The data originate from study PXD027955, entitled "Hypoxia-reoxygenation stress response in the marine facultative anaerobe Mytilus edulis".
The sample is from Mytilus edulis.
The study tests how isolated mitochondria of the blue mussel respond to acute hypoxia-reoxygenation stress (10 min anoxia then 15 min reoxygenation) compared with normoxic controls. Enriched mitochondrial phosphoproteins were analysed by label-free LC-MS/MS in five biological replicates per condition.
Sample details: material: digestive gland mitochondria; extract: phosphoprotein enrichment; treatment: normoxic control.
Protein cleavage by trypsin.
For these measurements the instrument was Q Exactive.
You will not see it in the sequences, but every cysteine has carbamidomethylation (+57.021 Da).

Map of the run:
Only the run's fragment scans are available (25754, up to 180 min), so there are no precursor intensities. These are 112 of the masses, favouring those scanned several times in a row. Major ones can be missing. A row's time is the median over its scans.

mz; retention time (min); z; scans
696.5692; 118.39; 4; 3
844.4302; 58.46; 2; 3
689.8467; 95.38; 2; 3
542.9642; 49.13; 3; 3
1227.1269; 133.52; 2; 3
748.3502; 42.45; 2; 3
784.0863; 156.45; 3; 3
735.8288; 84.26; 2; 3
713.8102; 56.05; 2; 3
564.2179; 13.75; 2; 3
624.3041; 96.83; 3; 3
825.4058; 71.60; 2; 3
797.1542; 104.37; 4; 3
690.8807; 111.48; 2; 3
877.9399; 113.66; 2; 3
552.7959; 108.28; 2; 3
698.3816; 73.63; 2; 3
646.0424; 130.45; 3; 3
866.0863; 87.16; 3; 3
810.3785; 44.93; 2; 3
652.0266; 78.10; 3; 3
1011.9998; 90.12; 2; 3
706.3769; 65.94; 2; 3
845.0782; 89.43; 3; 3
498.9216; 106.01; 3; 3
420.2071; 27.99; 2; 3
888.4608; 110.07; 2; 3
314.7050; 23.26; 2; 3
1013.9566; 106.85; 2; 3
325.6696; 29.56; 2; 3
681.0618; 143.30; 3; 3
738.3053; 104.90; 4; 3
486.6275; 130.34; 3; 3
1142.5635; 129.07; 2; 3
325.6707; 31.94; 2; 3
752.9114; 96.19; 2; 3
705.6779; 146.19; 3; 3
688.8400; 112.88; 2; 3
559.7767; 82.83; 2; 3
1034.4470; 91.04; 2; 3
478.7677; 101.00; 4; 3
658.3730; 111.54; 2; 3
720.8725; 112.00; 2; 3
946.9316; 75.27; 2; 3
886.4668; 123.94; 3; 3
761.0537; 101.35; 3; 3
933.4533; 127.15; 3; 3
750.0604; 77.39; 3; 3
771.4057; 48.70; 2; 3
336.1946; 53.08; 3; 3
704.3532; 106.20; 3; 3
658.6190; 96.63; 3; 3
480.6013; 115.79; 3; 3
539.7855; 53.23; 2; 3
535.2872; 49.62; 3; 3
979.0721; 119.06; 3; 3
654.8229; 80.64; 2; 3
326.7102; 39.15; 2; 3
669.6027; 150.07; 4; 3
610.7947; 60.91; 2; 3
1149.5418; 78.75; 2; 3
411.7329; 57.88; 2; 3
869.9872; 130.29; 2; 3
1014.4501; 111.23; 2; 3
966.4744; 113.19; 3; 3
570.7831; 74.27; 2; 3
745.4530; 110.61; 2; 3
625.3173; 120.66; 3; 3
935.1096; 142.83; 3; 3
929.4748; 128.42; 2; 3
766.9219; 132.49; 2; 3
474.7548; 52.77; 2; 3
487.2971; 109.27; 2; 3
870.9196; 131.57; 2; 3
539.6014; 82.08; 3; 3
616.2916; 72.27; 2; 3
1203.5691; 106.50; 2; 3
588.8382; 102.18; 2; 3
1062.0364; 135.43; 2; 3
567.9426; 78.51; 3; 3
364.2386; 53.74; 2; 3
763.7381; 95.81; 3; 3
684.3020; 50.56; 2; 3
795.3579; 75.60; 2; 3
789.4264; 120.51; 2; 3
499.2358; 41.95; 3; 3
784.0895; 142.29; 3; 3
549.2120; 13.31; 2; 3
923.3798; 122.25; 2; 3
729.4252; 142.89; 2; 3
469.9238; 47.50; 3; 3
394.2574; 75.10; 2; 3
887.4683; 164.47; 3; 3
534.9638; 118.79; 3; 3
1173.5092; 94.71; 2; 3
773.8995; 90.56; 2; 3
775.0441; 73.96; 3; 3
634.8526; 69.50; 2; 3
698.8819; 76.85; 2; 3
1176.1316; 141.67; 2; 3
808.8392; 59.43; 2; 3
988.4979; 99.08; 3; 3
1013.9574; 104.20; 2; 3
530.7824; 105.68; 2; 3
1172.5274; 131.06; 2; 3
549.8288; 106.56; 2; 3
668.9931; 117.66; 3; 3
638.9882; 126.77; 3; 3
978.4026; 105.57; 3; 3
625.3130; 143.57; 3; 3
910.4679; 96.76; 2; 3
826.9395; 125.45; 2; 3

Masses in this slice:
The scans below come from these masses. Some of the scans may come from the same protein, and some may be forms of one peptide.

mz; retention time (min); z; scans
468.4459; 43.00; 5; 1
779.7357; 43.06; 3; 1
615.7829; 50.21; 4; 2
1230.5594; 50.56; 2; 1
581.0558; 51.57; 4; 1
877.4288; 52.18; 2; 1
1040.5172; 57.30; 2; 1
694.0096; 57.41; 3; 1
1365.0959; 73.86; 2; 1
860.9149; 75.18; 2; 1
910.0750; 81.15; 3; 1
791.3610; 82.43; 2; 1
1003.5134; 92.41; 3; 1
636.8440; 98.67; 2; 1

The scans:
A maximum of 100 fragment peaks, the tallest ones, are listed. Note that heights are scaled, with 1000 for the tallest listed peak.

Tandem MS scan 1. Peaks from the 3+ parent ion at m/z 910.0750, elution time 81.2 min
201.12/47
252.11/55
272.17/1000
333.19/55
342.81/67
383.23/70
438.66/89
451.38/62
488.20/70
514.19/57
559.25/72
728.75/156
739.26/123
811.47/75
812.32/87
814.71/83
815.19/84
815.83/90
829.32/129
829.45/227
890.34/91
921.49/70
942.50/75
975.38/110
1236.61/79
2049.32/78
Best match: HNDDEQHVWESDSEAFTVSKDPR
Match probability: 90%
Peak annotations:
201.12: int. TV
252.11: b2
272.17: y2
438.66: b7(2+)
488.20: b8(2+)
739.26: b6
890.34: b15(2+)
975.38: b8
1236.61: y11

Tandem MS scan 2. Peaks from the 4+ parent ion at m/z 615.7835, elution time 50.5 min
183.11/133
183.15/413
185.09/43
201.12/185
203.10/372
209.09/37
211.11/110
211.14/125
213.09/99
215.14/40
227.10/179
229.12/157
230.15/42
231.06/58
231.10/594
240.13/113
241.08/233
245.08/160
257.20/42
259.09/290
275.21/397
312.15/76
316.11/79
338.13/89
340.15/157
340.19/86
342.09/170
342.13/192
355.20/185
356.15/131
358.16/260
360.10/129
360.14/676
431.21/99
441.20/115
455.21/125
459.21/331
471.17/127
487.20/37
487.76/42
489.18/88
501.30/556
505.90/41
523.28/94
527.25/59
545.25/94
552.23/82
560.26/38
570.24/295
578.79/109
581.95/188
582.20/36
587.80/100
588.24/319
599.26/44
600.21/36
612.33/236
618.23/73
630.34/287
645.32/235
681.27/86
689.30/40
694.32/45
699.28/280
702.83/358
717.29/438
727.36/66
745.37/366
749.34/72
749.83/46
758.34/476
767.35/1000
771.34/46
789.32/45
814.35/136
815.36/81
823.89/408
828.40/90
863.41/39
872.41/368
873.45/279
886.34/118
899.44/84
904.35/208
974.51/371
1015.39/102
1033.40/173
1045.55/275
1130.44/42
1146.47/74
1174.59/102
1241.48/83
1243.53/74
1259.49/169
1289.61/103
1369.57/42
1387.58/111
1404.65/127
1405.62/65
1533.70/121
Best match: TEEVEEPIEDDEATKDEPEKK
Match probability: 99%
Peak annotations:
183.15: int. PI-CO
201.12: int. EV-CO
203.10: a2
209.09: int. EP-H2O
211.11: int. EV-H2O
211.14: int. PI
213.09: b2-H2O
227.10: int. EP
229.12: int. EV
230.15: int. TK
231.06: int. DD
231.10: b2
241.08: int. EE-H2O
245.08: int. ED
257.20: y2-H2O
259.09: int. EE
275.21: y2
316.11: int. DEA
338.13: int. EEP-H2O
340.15: int. EEV-H2O
340.19: int. EPI
342.09: int. EDD-H2O
342.13: b3-H2O
355.20: int. PEK
356.15: int. EEP
358.16: int. EEV
360.10: int. EDD
360.14: b3
431.21: a4
441.20: b4-H2O
455.21: int. VEEP
459.21: b4
471.17: int. DEPE
487.20: int. EEVE
487.76: y8(2+)
501.30: y4
523.28: y9(2+)
560.26: a5
570.24: b5-H2O
578.79: y10-H2O(2+)
581.95: y15(3+)
587.80: y10(2+)
588.24: b5
612.33: y5-H2O
630.34: y5
645.32: y11(2+)
689.30: a6
694.32: y12-NH3(2+)
699.28: b6-H2O
702.83: y12(2+)
717.29: b6
727.36: y6-H2O
745.37: y6
758.34: y13-H2O(2+)
767.35: y13(2+)
814.35: b7
815.36: y14-NH3(2+)
823.89: y14(2+)
863.41: y15-H2O(2+)
872.41: y15(2+)
873.45: y7
974.51: y8
1045.55: y9
1174.59: y10
1289.61: y11
1404.65: y12
1533.70: y13

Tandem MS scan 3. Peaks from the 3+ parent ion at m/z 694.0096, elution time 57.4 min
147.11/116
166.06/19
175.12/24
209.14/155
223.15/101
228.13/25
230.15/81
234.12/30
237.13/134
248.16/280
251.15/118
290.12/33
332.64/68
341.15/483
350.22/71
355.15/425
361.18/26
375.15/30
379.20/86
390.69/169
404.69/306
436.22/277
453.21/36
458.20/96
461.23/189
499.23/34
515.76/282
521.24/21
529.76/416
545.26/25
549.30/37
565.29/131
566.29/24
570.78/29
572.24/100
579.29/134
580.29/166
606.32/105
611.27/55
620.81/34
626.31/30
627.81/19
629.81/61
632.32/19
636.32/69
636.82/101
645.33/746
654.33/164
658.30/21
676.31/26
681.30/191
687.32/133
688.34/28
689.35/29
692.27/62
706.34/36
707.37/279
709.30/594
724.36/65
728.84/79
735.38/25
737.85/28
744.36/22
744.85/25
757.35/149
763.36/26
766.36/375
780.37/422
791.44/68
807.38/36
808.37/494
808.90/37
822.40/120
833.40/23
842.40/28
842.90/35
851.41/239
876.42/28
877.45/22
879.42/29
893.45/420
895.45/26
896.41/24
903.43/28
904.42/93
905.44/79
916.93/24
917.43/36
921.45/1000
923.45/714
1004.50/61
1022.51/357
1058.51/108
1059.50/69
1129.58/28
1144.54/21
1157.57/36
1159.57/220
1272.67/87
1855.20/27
Best match: ADRDNHVLHVTDTGIGMTK
Match probability: 99%
Peak annotations:
147.11: y1
209.14: int. HV-CO
223.15: int. LH-CO
228.13: int. GIG
230.15: y2-H2O
237.13: int. HV
248.16: y2
251.15: int. LH
290.12: int. GMT
350.22: int. HVL
355.15: b6(2+)
375.15: int. TDTG
379.20: y3
404.69: b7(2+)
436.22: y4
458.20: b4
461.23: b8(2+)
521.24: b9-NH3(2+)
529.76: b9(2+)
549.30: y5
570.78: b10-NH3(2+)
572.24: b5
579.29: b10(2+)
580.29: y11(2+)
606.32: y6
620.81: b11-H2O(2+)
629.81: b11(2+)
681.30: a6
687.32: b12(2+)
688.34: precursor-NH3(3+)
692.27: b6-NH3
707.37: y7
709.30: b6
728.84: b13-H2O(2+)
737.85: b13(2+)
757.35: b14-H2O(2+)
766.36: b14(2+)
780.37: a7
808.37: b7
822.40: y8
842.40: b16-H2O(2+)
842.90: b16-NH3(2+)
851.41: b16(2+)
893.45: a8
903.43: b8-H2O
904.42: b8-NH3
905.44: y9-H2O
916.93: b17(2+)
917.43: b17(2+) 13C
921.45: b8
923.45: y9
1004.50: y10-H2O
1022.51: y10
1058.51: b9
1129.58: a10
1157.57: b10
1159.57: y11
1272.67: y12

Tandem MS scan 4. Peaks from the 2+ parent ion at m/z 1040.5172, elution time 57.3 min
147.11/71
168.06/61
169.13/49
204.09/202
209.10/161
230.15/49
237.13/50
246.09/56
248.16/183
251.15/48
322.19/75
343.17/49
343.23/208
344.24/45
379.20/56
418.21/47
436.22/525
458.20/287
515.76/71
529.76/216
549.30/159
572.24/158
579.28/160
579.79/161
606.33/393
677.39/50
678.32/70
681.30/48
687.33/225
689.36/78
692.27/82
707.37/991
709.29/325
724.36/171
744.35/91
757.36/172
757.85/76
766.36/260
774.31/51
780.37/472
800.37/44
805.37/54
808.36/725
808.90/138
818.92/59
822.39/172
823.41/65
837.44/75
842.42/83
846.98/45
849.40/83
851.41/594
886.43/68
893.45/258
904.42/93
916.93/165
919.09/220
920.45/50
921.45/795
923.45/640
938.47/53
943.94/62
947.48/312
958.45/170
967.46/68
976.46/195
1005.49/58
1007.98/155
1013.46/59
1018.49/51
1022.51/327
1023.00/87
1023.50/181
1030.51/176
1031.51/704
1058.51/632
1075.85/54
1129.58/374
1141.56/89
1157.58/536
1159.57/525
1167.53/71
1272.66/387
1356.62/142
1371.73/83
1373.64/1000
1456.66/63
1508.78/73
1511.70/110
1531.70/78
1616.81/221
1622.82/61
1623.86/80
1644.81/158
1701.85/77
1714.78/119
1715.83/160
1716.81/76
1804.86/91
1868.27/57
Same neutral mass as scan 3, in a different charge state and at about the same time. Recurring here: that scan's y5, y6, y7, y8, y9, y10, y11 and y12.
Best match: ADRDNHVLHVTDTGIGMTK
Match probability: 99%
Peak annotations:
147.11: y1
230.15: y2-H2O
237.13: int. HV
248.16: y2
251.15: int. LH
343.17: b3
379.20: y3
418.21: y4-H2O
436.22: y4
458.20: b4
529.76: b9(2+)
549.30: y5
572.24: b5
579.28: b10(2+)
606.33: y6
678.32: b12-H2O(2+)
687.33: b12(2+)
689.36: y7-H2O
692.27: b6-NH3
707.37: y7
709.29: b6
757.36: b14-H2O(2+)
757.85: b14-NH3(2+)
766.36: b14(2+)
780.37: a7
805.37: y8-NH3
808.36: b7
822.39: y8
842.42: b16-H2O(2+)
851.41: b16(2+)
893.45: a8
904.42: b8-NH3
916.93: b17(2+)
921.45: b8
923.45: y9
938.47: y17-H2O(2+)
947.48: y17(2+)
958.45: b18-H2O(2+)
967.46: b18(2+)
1005.49: y10-NH3
1022.51: y10
1030.51: a9
1031.51: precursor-H2O(2+)
1058.51: b9
1129.58: a10
1141.56: y11-H2O
1157.58: b10
1159.57: y11
1272.66: y12
1356.62: b12-NH3
1371.73: y13
1373.64: b12
1456.66: b13-H2O
1508.78: y14
1531.70: b14
1616.81: a15
1622.82: y15
1644.81: b15

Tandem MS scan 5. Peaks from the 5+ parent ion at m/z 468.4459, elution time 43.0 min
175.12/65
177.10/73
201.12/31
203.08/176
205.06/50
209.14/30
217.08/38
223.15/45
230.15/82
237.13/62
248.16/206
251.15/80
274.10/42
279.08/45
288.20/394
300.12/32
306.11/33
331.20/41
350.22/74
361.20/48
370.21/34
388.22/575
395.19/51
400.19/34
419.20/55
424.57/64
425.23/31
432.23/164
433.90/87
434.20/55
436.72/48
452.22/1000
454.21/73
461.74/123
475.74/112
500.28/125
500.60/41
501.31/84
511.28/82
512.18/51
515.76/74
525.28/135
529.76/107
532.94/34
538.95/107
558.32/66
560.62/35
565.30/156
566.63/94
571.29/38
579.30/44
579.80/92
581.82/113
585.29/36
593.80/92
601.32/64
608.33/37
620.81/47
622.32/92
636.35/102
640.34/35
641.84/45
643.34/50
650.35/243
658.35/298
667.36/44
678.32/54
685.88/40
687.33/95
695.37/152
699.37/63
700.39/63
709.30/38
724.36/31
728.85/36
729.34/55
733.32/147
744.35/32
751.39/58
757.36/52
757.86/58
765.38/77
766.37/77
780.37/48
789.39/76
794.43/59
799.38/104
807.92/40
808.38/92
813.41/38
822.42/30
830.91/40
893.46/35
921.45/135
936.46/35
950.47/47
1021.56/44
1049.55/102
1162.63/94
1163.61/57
Best match: IKADRDNHVLHVTDTGIGM[+15.9949]TK at M+1
Match probability: 99%
Peak annotations:
201.12: int. VT
205.06: int. GM[+15.9949]
209.14: int. HV-CO
217.08: int. TD
223.15: int. LH-CO
230.15: y2-H2O
237.13: int. HV
248.16: y2
251.15: int. LH
274.10: int. DTG
306.11: int. GM[+15.9949]T
331.20: y3-CH4SO
350.22: int. HVL
388.22: b10(3+)
395.19: y3
419.20: int. IGM[+15.9949]T
433.90: b11(3+)
452.22: y4
475.74: b8(2+)
500.60: b13(3+)
525.28: b9(2+)
538.95: b14(3+)
558.32: y6-CH4SO
565.30: y5
581.82: b10(2+)
622.32: y6
641.84: b11-NH3(2+)
650.35: b11(2+)
699.37: b6
807.92: b14(2+)
813.41: b7
950.47: b8
1049.55: b9
1162.63: b10

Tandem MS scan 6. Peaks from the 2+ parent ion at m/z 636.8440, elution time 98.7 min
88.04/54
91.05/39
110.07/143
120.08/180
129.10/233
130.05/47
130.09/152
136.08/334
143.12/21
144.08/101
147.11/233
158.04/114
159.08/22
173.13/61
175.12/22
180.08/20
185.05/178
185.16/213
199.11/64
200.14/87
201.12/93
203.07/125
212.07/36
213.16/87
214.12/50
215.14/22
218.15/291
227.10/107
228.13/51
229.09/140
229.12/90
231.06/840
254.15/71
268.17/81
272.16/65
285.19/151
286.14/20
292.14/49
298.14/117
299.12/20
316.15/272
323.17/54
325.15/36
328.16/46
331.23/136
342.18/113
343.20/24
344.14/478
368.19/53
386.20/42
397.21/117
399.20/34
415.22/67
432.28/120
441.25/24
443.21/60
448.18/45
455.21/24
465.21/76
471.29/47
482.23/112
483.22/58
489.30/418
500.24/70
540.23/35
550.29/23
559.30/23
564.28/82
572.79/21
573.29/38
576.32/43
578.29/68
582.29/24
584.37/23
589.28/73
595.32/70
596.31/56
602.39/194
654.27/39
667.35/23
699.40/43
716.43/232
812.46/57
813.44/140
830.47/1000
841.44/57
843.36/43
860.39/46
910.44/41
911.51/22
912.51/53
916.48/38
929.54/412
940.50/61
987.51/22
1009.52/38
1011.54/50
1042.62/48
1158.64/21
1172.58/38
Best match: N[+0.9840]DLVNNLGTIAK
Match probability: 95%
Peak annotations:
88.04: a1
129.10: y1-H2O
130.09: y1-NH3
147.11: y1
159.08: int. GT
185.16: int. LV-CO
200.14: y2-H2O
201.12: y2-NH3
203.07: a2
213.16: int. LV
214.12: int. VN
215.14: int. TI
218.15: y2
228.13: int. NL
229.09: int. NN
229.12: int. DL
231.06: b2
254.15: int. LGT-H2O
272.16: int. LGT
316.15: a3
328.16: int. VNN
331.23: y3
342.18: int. NNL
343.20: int. GTIA
344.14: b3
386.20: int. NLGT
399.20: int. NNLG
415.22: a4
432.28: y4
441.25: int. LVNN
443.21: b4
471.29: y5-H2O
489.30: y5
540.23: b5-NH3
584.37: y6-H2O
602.39: y6
654.27: b6-NH3
699.40: y7-NH3
716.43: y7
812.46: y8-H2O
813.44: y8-NH3
830.47: y8
912.51: y9-NH3
929.54: y9
1042.62: y10

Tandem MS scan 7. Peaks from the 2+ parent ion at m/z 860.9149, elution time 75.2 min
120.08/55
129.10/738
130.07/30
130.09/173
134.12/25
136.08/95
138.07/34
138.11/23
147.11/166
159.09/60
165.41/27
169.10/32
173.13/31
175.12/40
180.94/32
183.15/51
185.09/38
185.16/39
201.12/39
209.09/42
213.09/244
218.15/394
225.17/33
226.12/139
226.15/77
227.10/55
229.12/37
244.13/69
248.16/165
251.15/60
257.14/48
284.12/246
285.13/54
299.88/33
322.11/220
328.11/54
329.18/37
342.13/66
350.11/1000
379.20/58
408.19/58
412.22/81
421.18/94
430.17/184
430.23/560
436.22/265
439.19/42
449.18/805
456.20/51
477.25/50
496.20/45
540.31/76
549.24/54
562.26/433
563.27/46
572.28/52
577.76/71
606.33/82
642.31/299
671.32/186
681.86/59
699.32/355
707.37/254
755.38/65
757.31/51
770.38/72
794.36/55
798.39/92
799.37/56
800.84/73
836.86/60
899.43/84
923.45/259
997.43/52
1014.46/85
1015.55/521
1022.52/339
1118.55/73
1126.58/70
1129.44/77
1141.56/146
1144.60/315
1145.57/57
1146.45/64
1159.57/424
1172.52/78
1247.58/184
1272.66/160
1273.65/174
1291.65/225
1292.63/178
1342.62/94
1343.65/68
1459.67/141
Compared with scan 3, the neutral mass is about 359.19 Da lighter. Recurring here: that scan's y3, y4, y6, y7, y9, y10, y11 and y12. Shifted by that mass: scan 3's b6 to 350.11 (b3 here), b7 to 449.18 (b4 here), b8 to 562.26 (b5 here), b9 to 699.32 (b6 here), b10 to 798.39 (b7 here).
Best match: DN[-17.0265]HVLHVTDTGIGMTK
Match probability: 70%
Peak annotations:
129.10: y1-H2O
130.09: y1-NH3
147.11: y1
173.13: int. VT-CO
201.12: int. VT
248.16: y2
251.15: int. LH
322.11: a3
329.18: int. TGIG
350.11: b3
379.20: y3
436.22: y4
449.18: b4
562.26: b5
577.76: b11-H2O(2+)
606.33: y6
671.32: a6
699.32: b6
707.37: y7
798.39: b7
899.43: b8
923.45: y9
997.43: b9-NH3
1014.46: b9
1022.52: y10
1141.56: y11-H2O
1159.57: y11
1172.52: b11
1272.66: y12
1273.65: y12 13C
1342.62: b13

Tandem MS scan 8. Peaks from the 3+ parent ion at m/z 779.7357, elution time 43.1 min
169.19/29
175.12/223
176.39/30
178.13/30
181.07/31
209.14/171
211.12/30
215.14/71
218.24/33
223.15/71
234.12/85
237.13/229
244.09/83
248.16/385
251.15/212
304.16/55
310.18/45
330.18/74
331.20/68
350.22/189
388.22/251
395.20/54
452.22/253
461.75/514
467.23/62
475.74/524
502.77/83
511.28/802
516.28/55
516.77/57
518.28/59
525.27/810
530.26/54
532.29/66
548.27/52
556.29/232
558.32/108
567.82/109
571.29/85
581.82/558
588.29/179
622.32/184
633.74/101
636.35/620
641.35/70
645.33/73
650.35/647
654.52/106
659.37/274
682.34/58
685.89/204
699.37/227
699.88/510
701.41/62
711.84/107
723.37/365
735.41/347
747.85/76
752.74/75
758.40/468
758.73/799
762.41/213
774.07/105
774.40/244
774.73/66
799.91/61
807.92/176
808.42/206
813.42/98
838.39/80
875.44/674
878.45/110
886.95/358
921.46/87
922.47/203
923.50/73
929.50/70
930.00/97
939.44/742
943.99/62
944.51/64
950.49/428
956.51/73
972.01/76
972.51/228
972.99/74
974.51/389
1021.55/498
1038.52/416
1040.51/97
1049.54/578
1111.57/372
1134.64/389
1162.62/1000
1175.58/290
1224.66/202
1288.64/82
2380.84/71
Best match: IKADRDNHVLHVTDTGIGM[+15.9949]TK
Match probability: 99%
Peak annotations:
209.14: int. HV-CO
223.15: int. LH-CO
237.13: int. HV
248.16: y2
251.15: int. LH
331.20: y3-CH4SO
350.22: int. HVL
388.22: y4-CH4SO
395.20: y3
452.22: y4
467.23: b8-NH3(2+)
475.74: b8(2+)
516.28: b9-H2O(2+)
516.77: b9-NH3(2+)
525.27: b9(2+)
548.27: y5-NH3
556.29: y11-CH4SO(2+)
558.32: y6-CH4SO
581.82: b10(2+)
588.29: y11(2+)
622.32: y6
641.35: b11-H2O(2+)
650.35: b11(2+)
659.37: y7-CH4SO
682.34: b6-NH3
699.37: b6
699.88: b12(2+)
723.37: y7
758.40: precursor-CH4SO(3+)
758.73: precursor-CH4SO(3+) 13C
774.07: precursor-NH3(3+)
774.40: precursor-NH3(3+) 13C
807.92: b14(2+)
808.42: b14(2+) 13C
813.42: b7
838.39: y8
875.44: y9-CH4SO
878.45: b16-NH3(2+)
886.95: b16(2+)
939.44: y9
950.49: b8
972.01: b18(2+)
974.51: y10-CH4SO
1021.55: a9
1038.52: y10
1049.54: b9
1111.57: y11-CH4SO
1134.64: a10
1162.62: b10
1175.58: y11
1224.66: y12-CH4SO
1288.64: y12

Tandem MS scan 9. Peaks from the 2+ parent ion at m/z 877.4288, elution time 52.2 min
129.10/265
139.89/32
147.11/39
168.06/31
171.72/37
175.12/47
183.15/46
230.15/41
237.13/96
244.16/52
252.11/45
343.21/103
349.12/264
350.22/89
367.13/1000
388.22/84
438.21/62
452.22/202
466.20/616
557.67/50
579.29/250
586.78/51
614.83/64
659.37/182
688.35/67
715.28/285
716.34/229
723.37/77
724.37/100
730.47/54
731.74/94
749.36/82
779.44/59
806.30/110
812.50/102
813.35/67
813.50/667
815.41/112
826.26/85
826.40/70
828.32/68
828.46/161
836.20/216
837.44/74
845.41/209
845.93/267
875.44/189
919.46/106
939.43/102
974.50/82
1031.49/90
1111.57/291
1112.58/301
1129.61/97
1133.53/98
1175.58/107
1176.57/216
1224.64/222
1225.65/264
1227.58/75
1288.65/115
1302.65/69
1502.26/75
Against scan 8, this peptide measures about 583.34 Da lighter. Shared peaks include that scan's y4, y7, y9, y11 and y12. Shifted by that mass: that scan's b8 to 367.13 (b3 here), b9 to 466.20 (b4 here), b10 to 579.29 (b5 here).
Best match: DNHVLHVTDTGIGM[+15.9949]TK
Match probability: 99%
Peak annotations:
129.10: y1-H2O
147.11: y1
230.15: y2-H2O
349.12: b3-H2O
350.22: int. HVL
367.13: b3
388.22: y4-CH4SO
438.21: a4
452.22: y4
466.20: b4
579.29: b5
586.78: b11-NH3(2+)
659.37: y7-CH4SO
688.35: a6
716.34: b6
723.37: y7
815.41: b7
875.44: y9-CH4SO
939.43: y9
1031.49: b9
1111.57: y11-CH4SO
1112.58: y11-CH4SO 13C
1175.58: y11
1288.65: y12
1302.65: b12

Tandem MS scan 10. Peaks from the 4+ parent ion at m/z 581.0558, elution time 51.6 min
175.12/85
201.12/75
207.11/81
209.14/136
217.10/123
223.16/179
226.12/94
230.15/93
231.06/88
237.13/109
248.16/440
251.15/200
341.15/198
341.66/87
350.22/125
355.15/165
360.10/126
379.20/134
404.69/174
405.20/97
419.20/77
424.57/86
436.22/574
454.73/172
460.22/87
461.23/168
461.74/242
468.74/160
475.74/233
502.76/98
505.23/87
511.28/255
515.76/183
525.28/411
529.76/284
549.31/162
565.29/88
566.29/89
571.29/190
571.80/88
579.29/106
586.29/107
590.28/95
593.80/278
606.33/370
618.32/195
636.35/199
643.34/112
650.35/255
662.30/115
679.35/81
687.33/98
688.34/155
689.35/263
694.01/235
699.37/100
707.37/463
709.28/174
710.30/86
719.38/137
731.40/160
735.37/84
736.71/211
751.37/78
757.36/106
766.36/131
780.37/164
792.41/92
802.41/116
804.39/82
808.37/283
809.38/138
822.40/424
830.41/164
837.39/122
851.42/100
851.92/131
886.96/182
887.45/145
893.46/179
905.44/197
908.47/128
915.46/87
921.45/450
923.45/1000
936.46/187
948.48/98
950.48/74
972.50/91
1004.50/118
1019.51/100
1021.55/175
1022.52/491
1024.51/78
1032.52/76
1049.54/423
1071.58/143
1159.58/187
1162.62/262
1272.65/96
Compared with scan 8, this peptide measures about 15.99 Da lighter. Recurring here: that scan's b8, b8(2+), b9, b9(2+), b10, b11(2+), b16(2+) and y2. Shifted by that mass: that scan's y3 to 379.20, y4 to 436.22, y6 to 606.33, y7 to 707.37, y8 to 822.40.
Best match: IKADRDNHVLHVTDTGIGMTK
Match probability: 99%
Peak annotations:
201.12: int. VT
209.14: int. HV-CO
223.16: int. LH-CO
230.15: y2-H2O
237.13: int. HV
248.16: y2
251.15: int. LH
350.22: int. HVL
379.20: y3
419.20: y4-NH3
436.22: y4
475.74: b8(2+)
525.28: b9(2+)
549.31: y5
571.29: y11-H2O(2+)
606.33: y6
650.35: b11(2+)
694.01: y19(3+)
699.37: b6
707.37: y7
736.71: y20(3+)
804.39: y8-H2O
822.40: y8
886.96: b16(2+)
905.44: y9-H2O
923.45: y9
950.48: b8
1004.50: y10-H2O
1021.55: a9
1022.52: y10
1032.52: b9-NH3
1049.54: b9
1159.58: y11
1162.62: b10
1272.65: y12

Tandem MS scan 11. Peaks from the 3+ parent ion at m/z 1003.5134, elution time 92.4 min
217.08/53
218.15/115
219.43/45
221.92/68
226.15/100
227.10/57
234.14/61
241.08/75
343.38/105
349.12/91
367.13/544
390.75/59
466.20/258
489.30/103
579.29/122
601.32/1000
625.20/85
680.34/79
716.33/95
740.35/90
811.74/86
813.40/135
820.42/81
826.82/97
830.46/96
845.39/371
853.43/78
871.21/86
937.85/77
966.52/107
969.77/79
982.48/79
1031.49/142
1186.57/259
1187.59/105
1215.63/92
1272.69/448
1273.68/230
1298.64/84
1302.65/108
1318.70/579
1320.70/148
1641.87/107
Best match: DNHVLHVTDTGIGM[+15.9949]TKNDLVNNLGTIAK at M+2
Match probability: 45%
Alternatives: DNHVLHVTDTGIGM[+15.9949]TKN[+0.9840]DLVNNLGTIAK at M+1 35%; DNHVLHVTDTGIGM[+15.9949]TKNDLVNN[+0.9840]LGTIAK at M+1 5%; DNHVLHVTDTGIGM[+15.9949]TKNDLVN[+0.9840]NLGTIAK at M+1 5%
Peak annotations for the leading candidate:
218.15: y2
349.12: b3-H2O
367.13: b3
466.20: b4
489.30: y5
579.29: b5
680.34: b13(2+)
716.33: b6
830.46: y8
1031.49: b9
1302.65: b12
1320.70: y25(2+)

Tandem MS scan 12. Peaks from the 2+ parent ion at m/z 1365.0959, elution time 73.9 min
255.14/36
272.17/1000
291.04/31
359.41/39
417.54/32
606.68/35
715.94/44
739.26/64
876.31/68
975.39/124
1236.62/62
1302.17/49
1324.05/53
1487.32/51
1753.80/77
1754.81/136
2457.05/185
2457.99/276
Best match: HNDDEQHVWESDSEAFTVSKDPR at M+1
Match probability: 60%
Peak annotations:
255.14: y2-NH3
272.17: y2
739.26: b6
876.31: b7
975.39: b8
1236.62: y11
1753.80: y15
1754.81: y15 13C
2457.05: b21

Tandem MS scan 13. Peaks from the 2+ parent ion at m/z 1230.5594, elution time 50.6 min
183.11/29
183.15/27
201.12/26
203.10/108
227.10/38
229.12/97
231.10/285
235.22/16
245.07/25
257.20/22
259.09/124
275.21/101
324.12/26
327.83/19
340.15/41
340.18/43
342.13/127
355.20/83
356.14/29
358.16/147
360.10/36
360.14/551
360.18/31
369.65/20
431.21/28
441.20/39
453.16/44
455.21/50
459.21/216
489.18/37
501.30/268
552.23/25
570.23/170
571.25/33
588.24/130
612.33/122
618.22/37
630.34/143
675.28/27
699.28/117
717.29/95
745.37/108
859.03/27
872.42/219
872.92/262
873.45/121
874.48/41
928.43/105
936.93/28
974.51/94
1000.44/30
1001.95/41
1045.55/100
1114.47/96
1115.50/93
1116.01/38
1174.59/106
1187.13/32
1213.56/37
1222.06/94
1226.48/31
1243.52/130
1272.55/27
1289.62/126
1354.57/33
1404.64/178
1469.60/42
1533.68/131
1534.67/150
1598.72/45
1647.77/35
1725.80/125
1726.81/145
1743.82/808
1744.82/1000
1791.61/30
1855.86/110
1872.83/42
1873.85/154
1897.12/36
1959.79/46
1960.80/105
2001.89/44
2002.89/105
Same neutral mass as scan 2, in a different charge state and at about the same time. Shared peaks include that scan's y6, y8, y9, y10, y11, y12, y13 and y15(2+).
Best match: TEEVEEPIEDDEATKDEPEKK
Match probability: 99%
Peak annotations:
201.12: int. EV-CO
203.10: a2
227.10: int. EP
229.12: int. EV
231.10: b2
245.07: int. ED
257.20: y2-H2O
259.09: int. EE
275.21: y2
340.15: int. EEV-H2O
340.18: int. EPI
342.13: b3-H2O
355.20: int. PEK
356.14: int. EEP
358.16: int. EEV
360.14: b3
431.21: a4
441.20: b4-H2O
455.21: int. VEEP
459.21: b4
501.30: y4
570.23: b5-H2O
588.24: b5
612.33: y5-H2O
630.34: y5
699.28: b6-H2O
717.29: b6
745.37: y6
872.42: y15(2+)
872.92: y15(2+) 13C
928.43: y16-NH3(2+)
936.93: y16(2+)
974.51: y8
1045.55: y9
1115.50: y19(2+)
1174.59: y10
1222.06: precursor-NH3(2+)
1289.62: y11
1404.64: y12
1533.68: y13
1534.67: y13 13C
1725.80: y15-H2O
1726.81: y15-NH3
1743.82: y15
1744.82: y15 13C
1855.86: y16-NH3
1872.83: y16
1959.79: b17
1960.80: b17 13C
2001.89: y17
2002.89: y17 13C

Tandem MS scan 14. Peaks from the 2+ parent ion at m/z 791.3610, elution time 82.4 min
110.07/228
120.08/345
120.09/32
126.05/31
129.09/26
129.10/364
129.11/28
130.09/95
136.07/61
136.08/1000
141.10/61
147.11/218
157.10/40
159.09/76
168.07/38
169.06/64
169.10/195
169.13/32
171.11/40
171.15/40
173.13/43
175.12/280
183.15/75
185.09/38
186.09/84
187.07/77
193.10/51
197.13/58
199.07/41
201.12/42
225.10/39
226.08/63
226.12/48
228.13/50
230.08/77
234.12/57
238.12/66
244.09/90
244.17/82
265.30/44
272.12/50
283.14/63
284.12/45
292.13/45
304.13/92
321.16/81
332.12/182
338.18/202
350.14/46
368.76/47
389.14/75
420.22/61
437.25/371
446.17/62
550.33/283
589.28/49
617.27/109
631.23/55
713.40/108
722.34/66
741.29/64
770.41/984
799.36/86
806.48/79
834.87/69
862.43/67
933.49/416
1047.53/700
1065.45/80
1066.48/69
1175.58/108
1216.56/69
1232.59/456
Best match: EGYGQNYGYIVYR
Match probability: 90%
Peak annotations:
136.08: imm. Y
169.06: b2-H2O
175.12: y1
186.09: int. GQ
187.07: b2
321.16: y2-NH3
332.12: b3-H2O
338.18: y2
350.14: b3
389.14: b4-H2O
420.22: y3-NH3
437.25: y3
550.33: y4
713.40: y5
770.41: y6
933.49: y7
1047.53: y8
1175.58: y9
1232.59: y10

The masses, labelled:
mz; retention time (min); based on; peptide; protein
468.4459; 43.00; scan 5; IKADRDNHVLHVTDTGIGM[+15.9949]TK at M+1; HSP90B (A0A8S3S5L7)
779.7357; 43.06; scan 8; IKADRDNHVLHVTDTGIGM[+15.9949]TK; HSP90B (A0A8S3S5L7)
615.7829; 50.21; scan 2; TEEVEEPIEDDEATKDEPEKK; HSP90B (A0A8S3S5L7)
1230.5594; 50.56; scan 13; TEEVEEPIEDDEATKDEPEKK; HSP90B (A0A8S3S5L7)
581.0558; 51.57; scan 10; IKADRDNHVLHVTDTGIGMTK; HSP90B (A0A8S3S5L7)
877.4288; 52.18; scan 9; DNHVLHVTDTGIGM[+15.9949]TK; HSP90B (A0A8S3S5L7)
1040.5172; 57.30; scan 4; ADRDNHVLHVTDTGIGMTK; HSP90B (A0A8S3S5L7)
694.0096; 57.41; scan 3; ADRDNHVLHVTDTGIGMTK; HSP90B (A0A8S3S5L7)
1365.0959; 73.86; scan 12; HNDDEQHVWESDSEAFTVSKDPR at M+1 (uncertain); HSP90B (A0A8S3S5L7), if the peptide is right
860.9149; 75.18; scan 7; DN[-17.0265]HVLHVTDTGIGMTK (uncertain); HSP90B (A0A8S3S5L7), if the peptide is right
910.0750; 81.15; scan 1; HNDDEQHVWESDSEAFTVSKDPR; HSP90B (A0A8S3S5L7)
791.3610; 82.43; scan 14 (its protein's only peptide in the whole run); EGYGQNYGYIVYR; Beta-galactosidase (A0A8S3SJ92) (rests on one peptide)
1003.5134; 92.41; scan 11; DNHVLHVTDTGIGM[+15.9949]TKNDLVNNLGTIAK at M+2 (uncertain); HSP90B (A0A8S3S5L7)
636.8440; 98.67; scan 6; N[+0.9840]DLVNNLGTIAK; HSP90B (A0A8S3S5L7)

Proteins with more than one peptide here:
- Scans 1, 2, 3, 4, 5, 6, 8, 9, 10, 11 and 13: 7 peptides of HSP90B (MEDL_30204, A0A8S3S5L7). These scans cover residues 138-170, 216-238 and 287-307 of its 312 residues. Scans 7 and 12 may belong here too.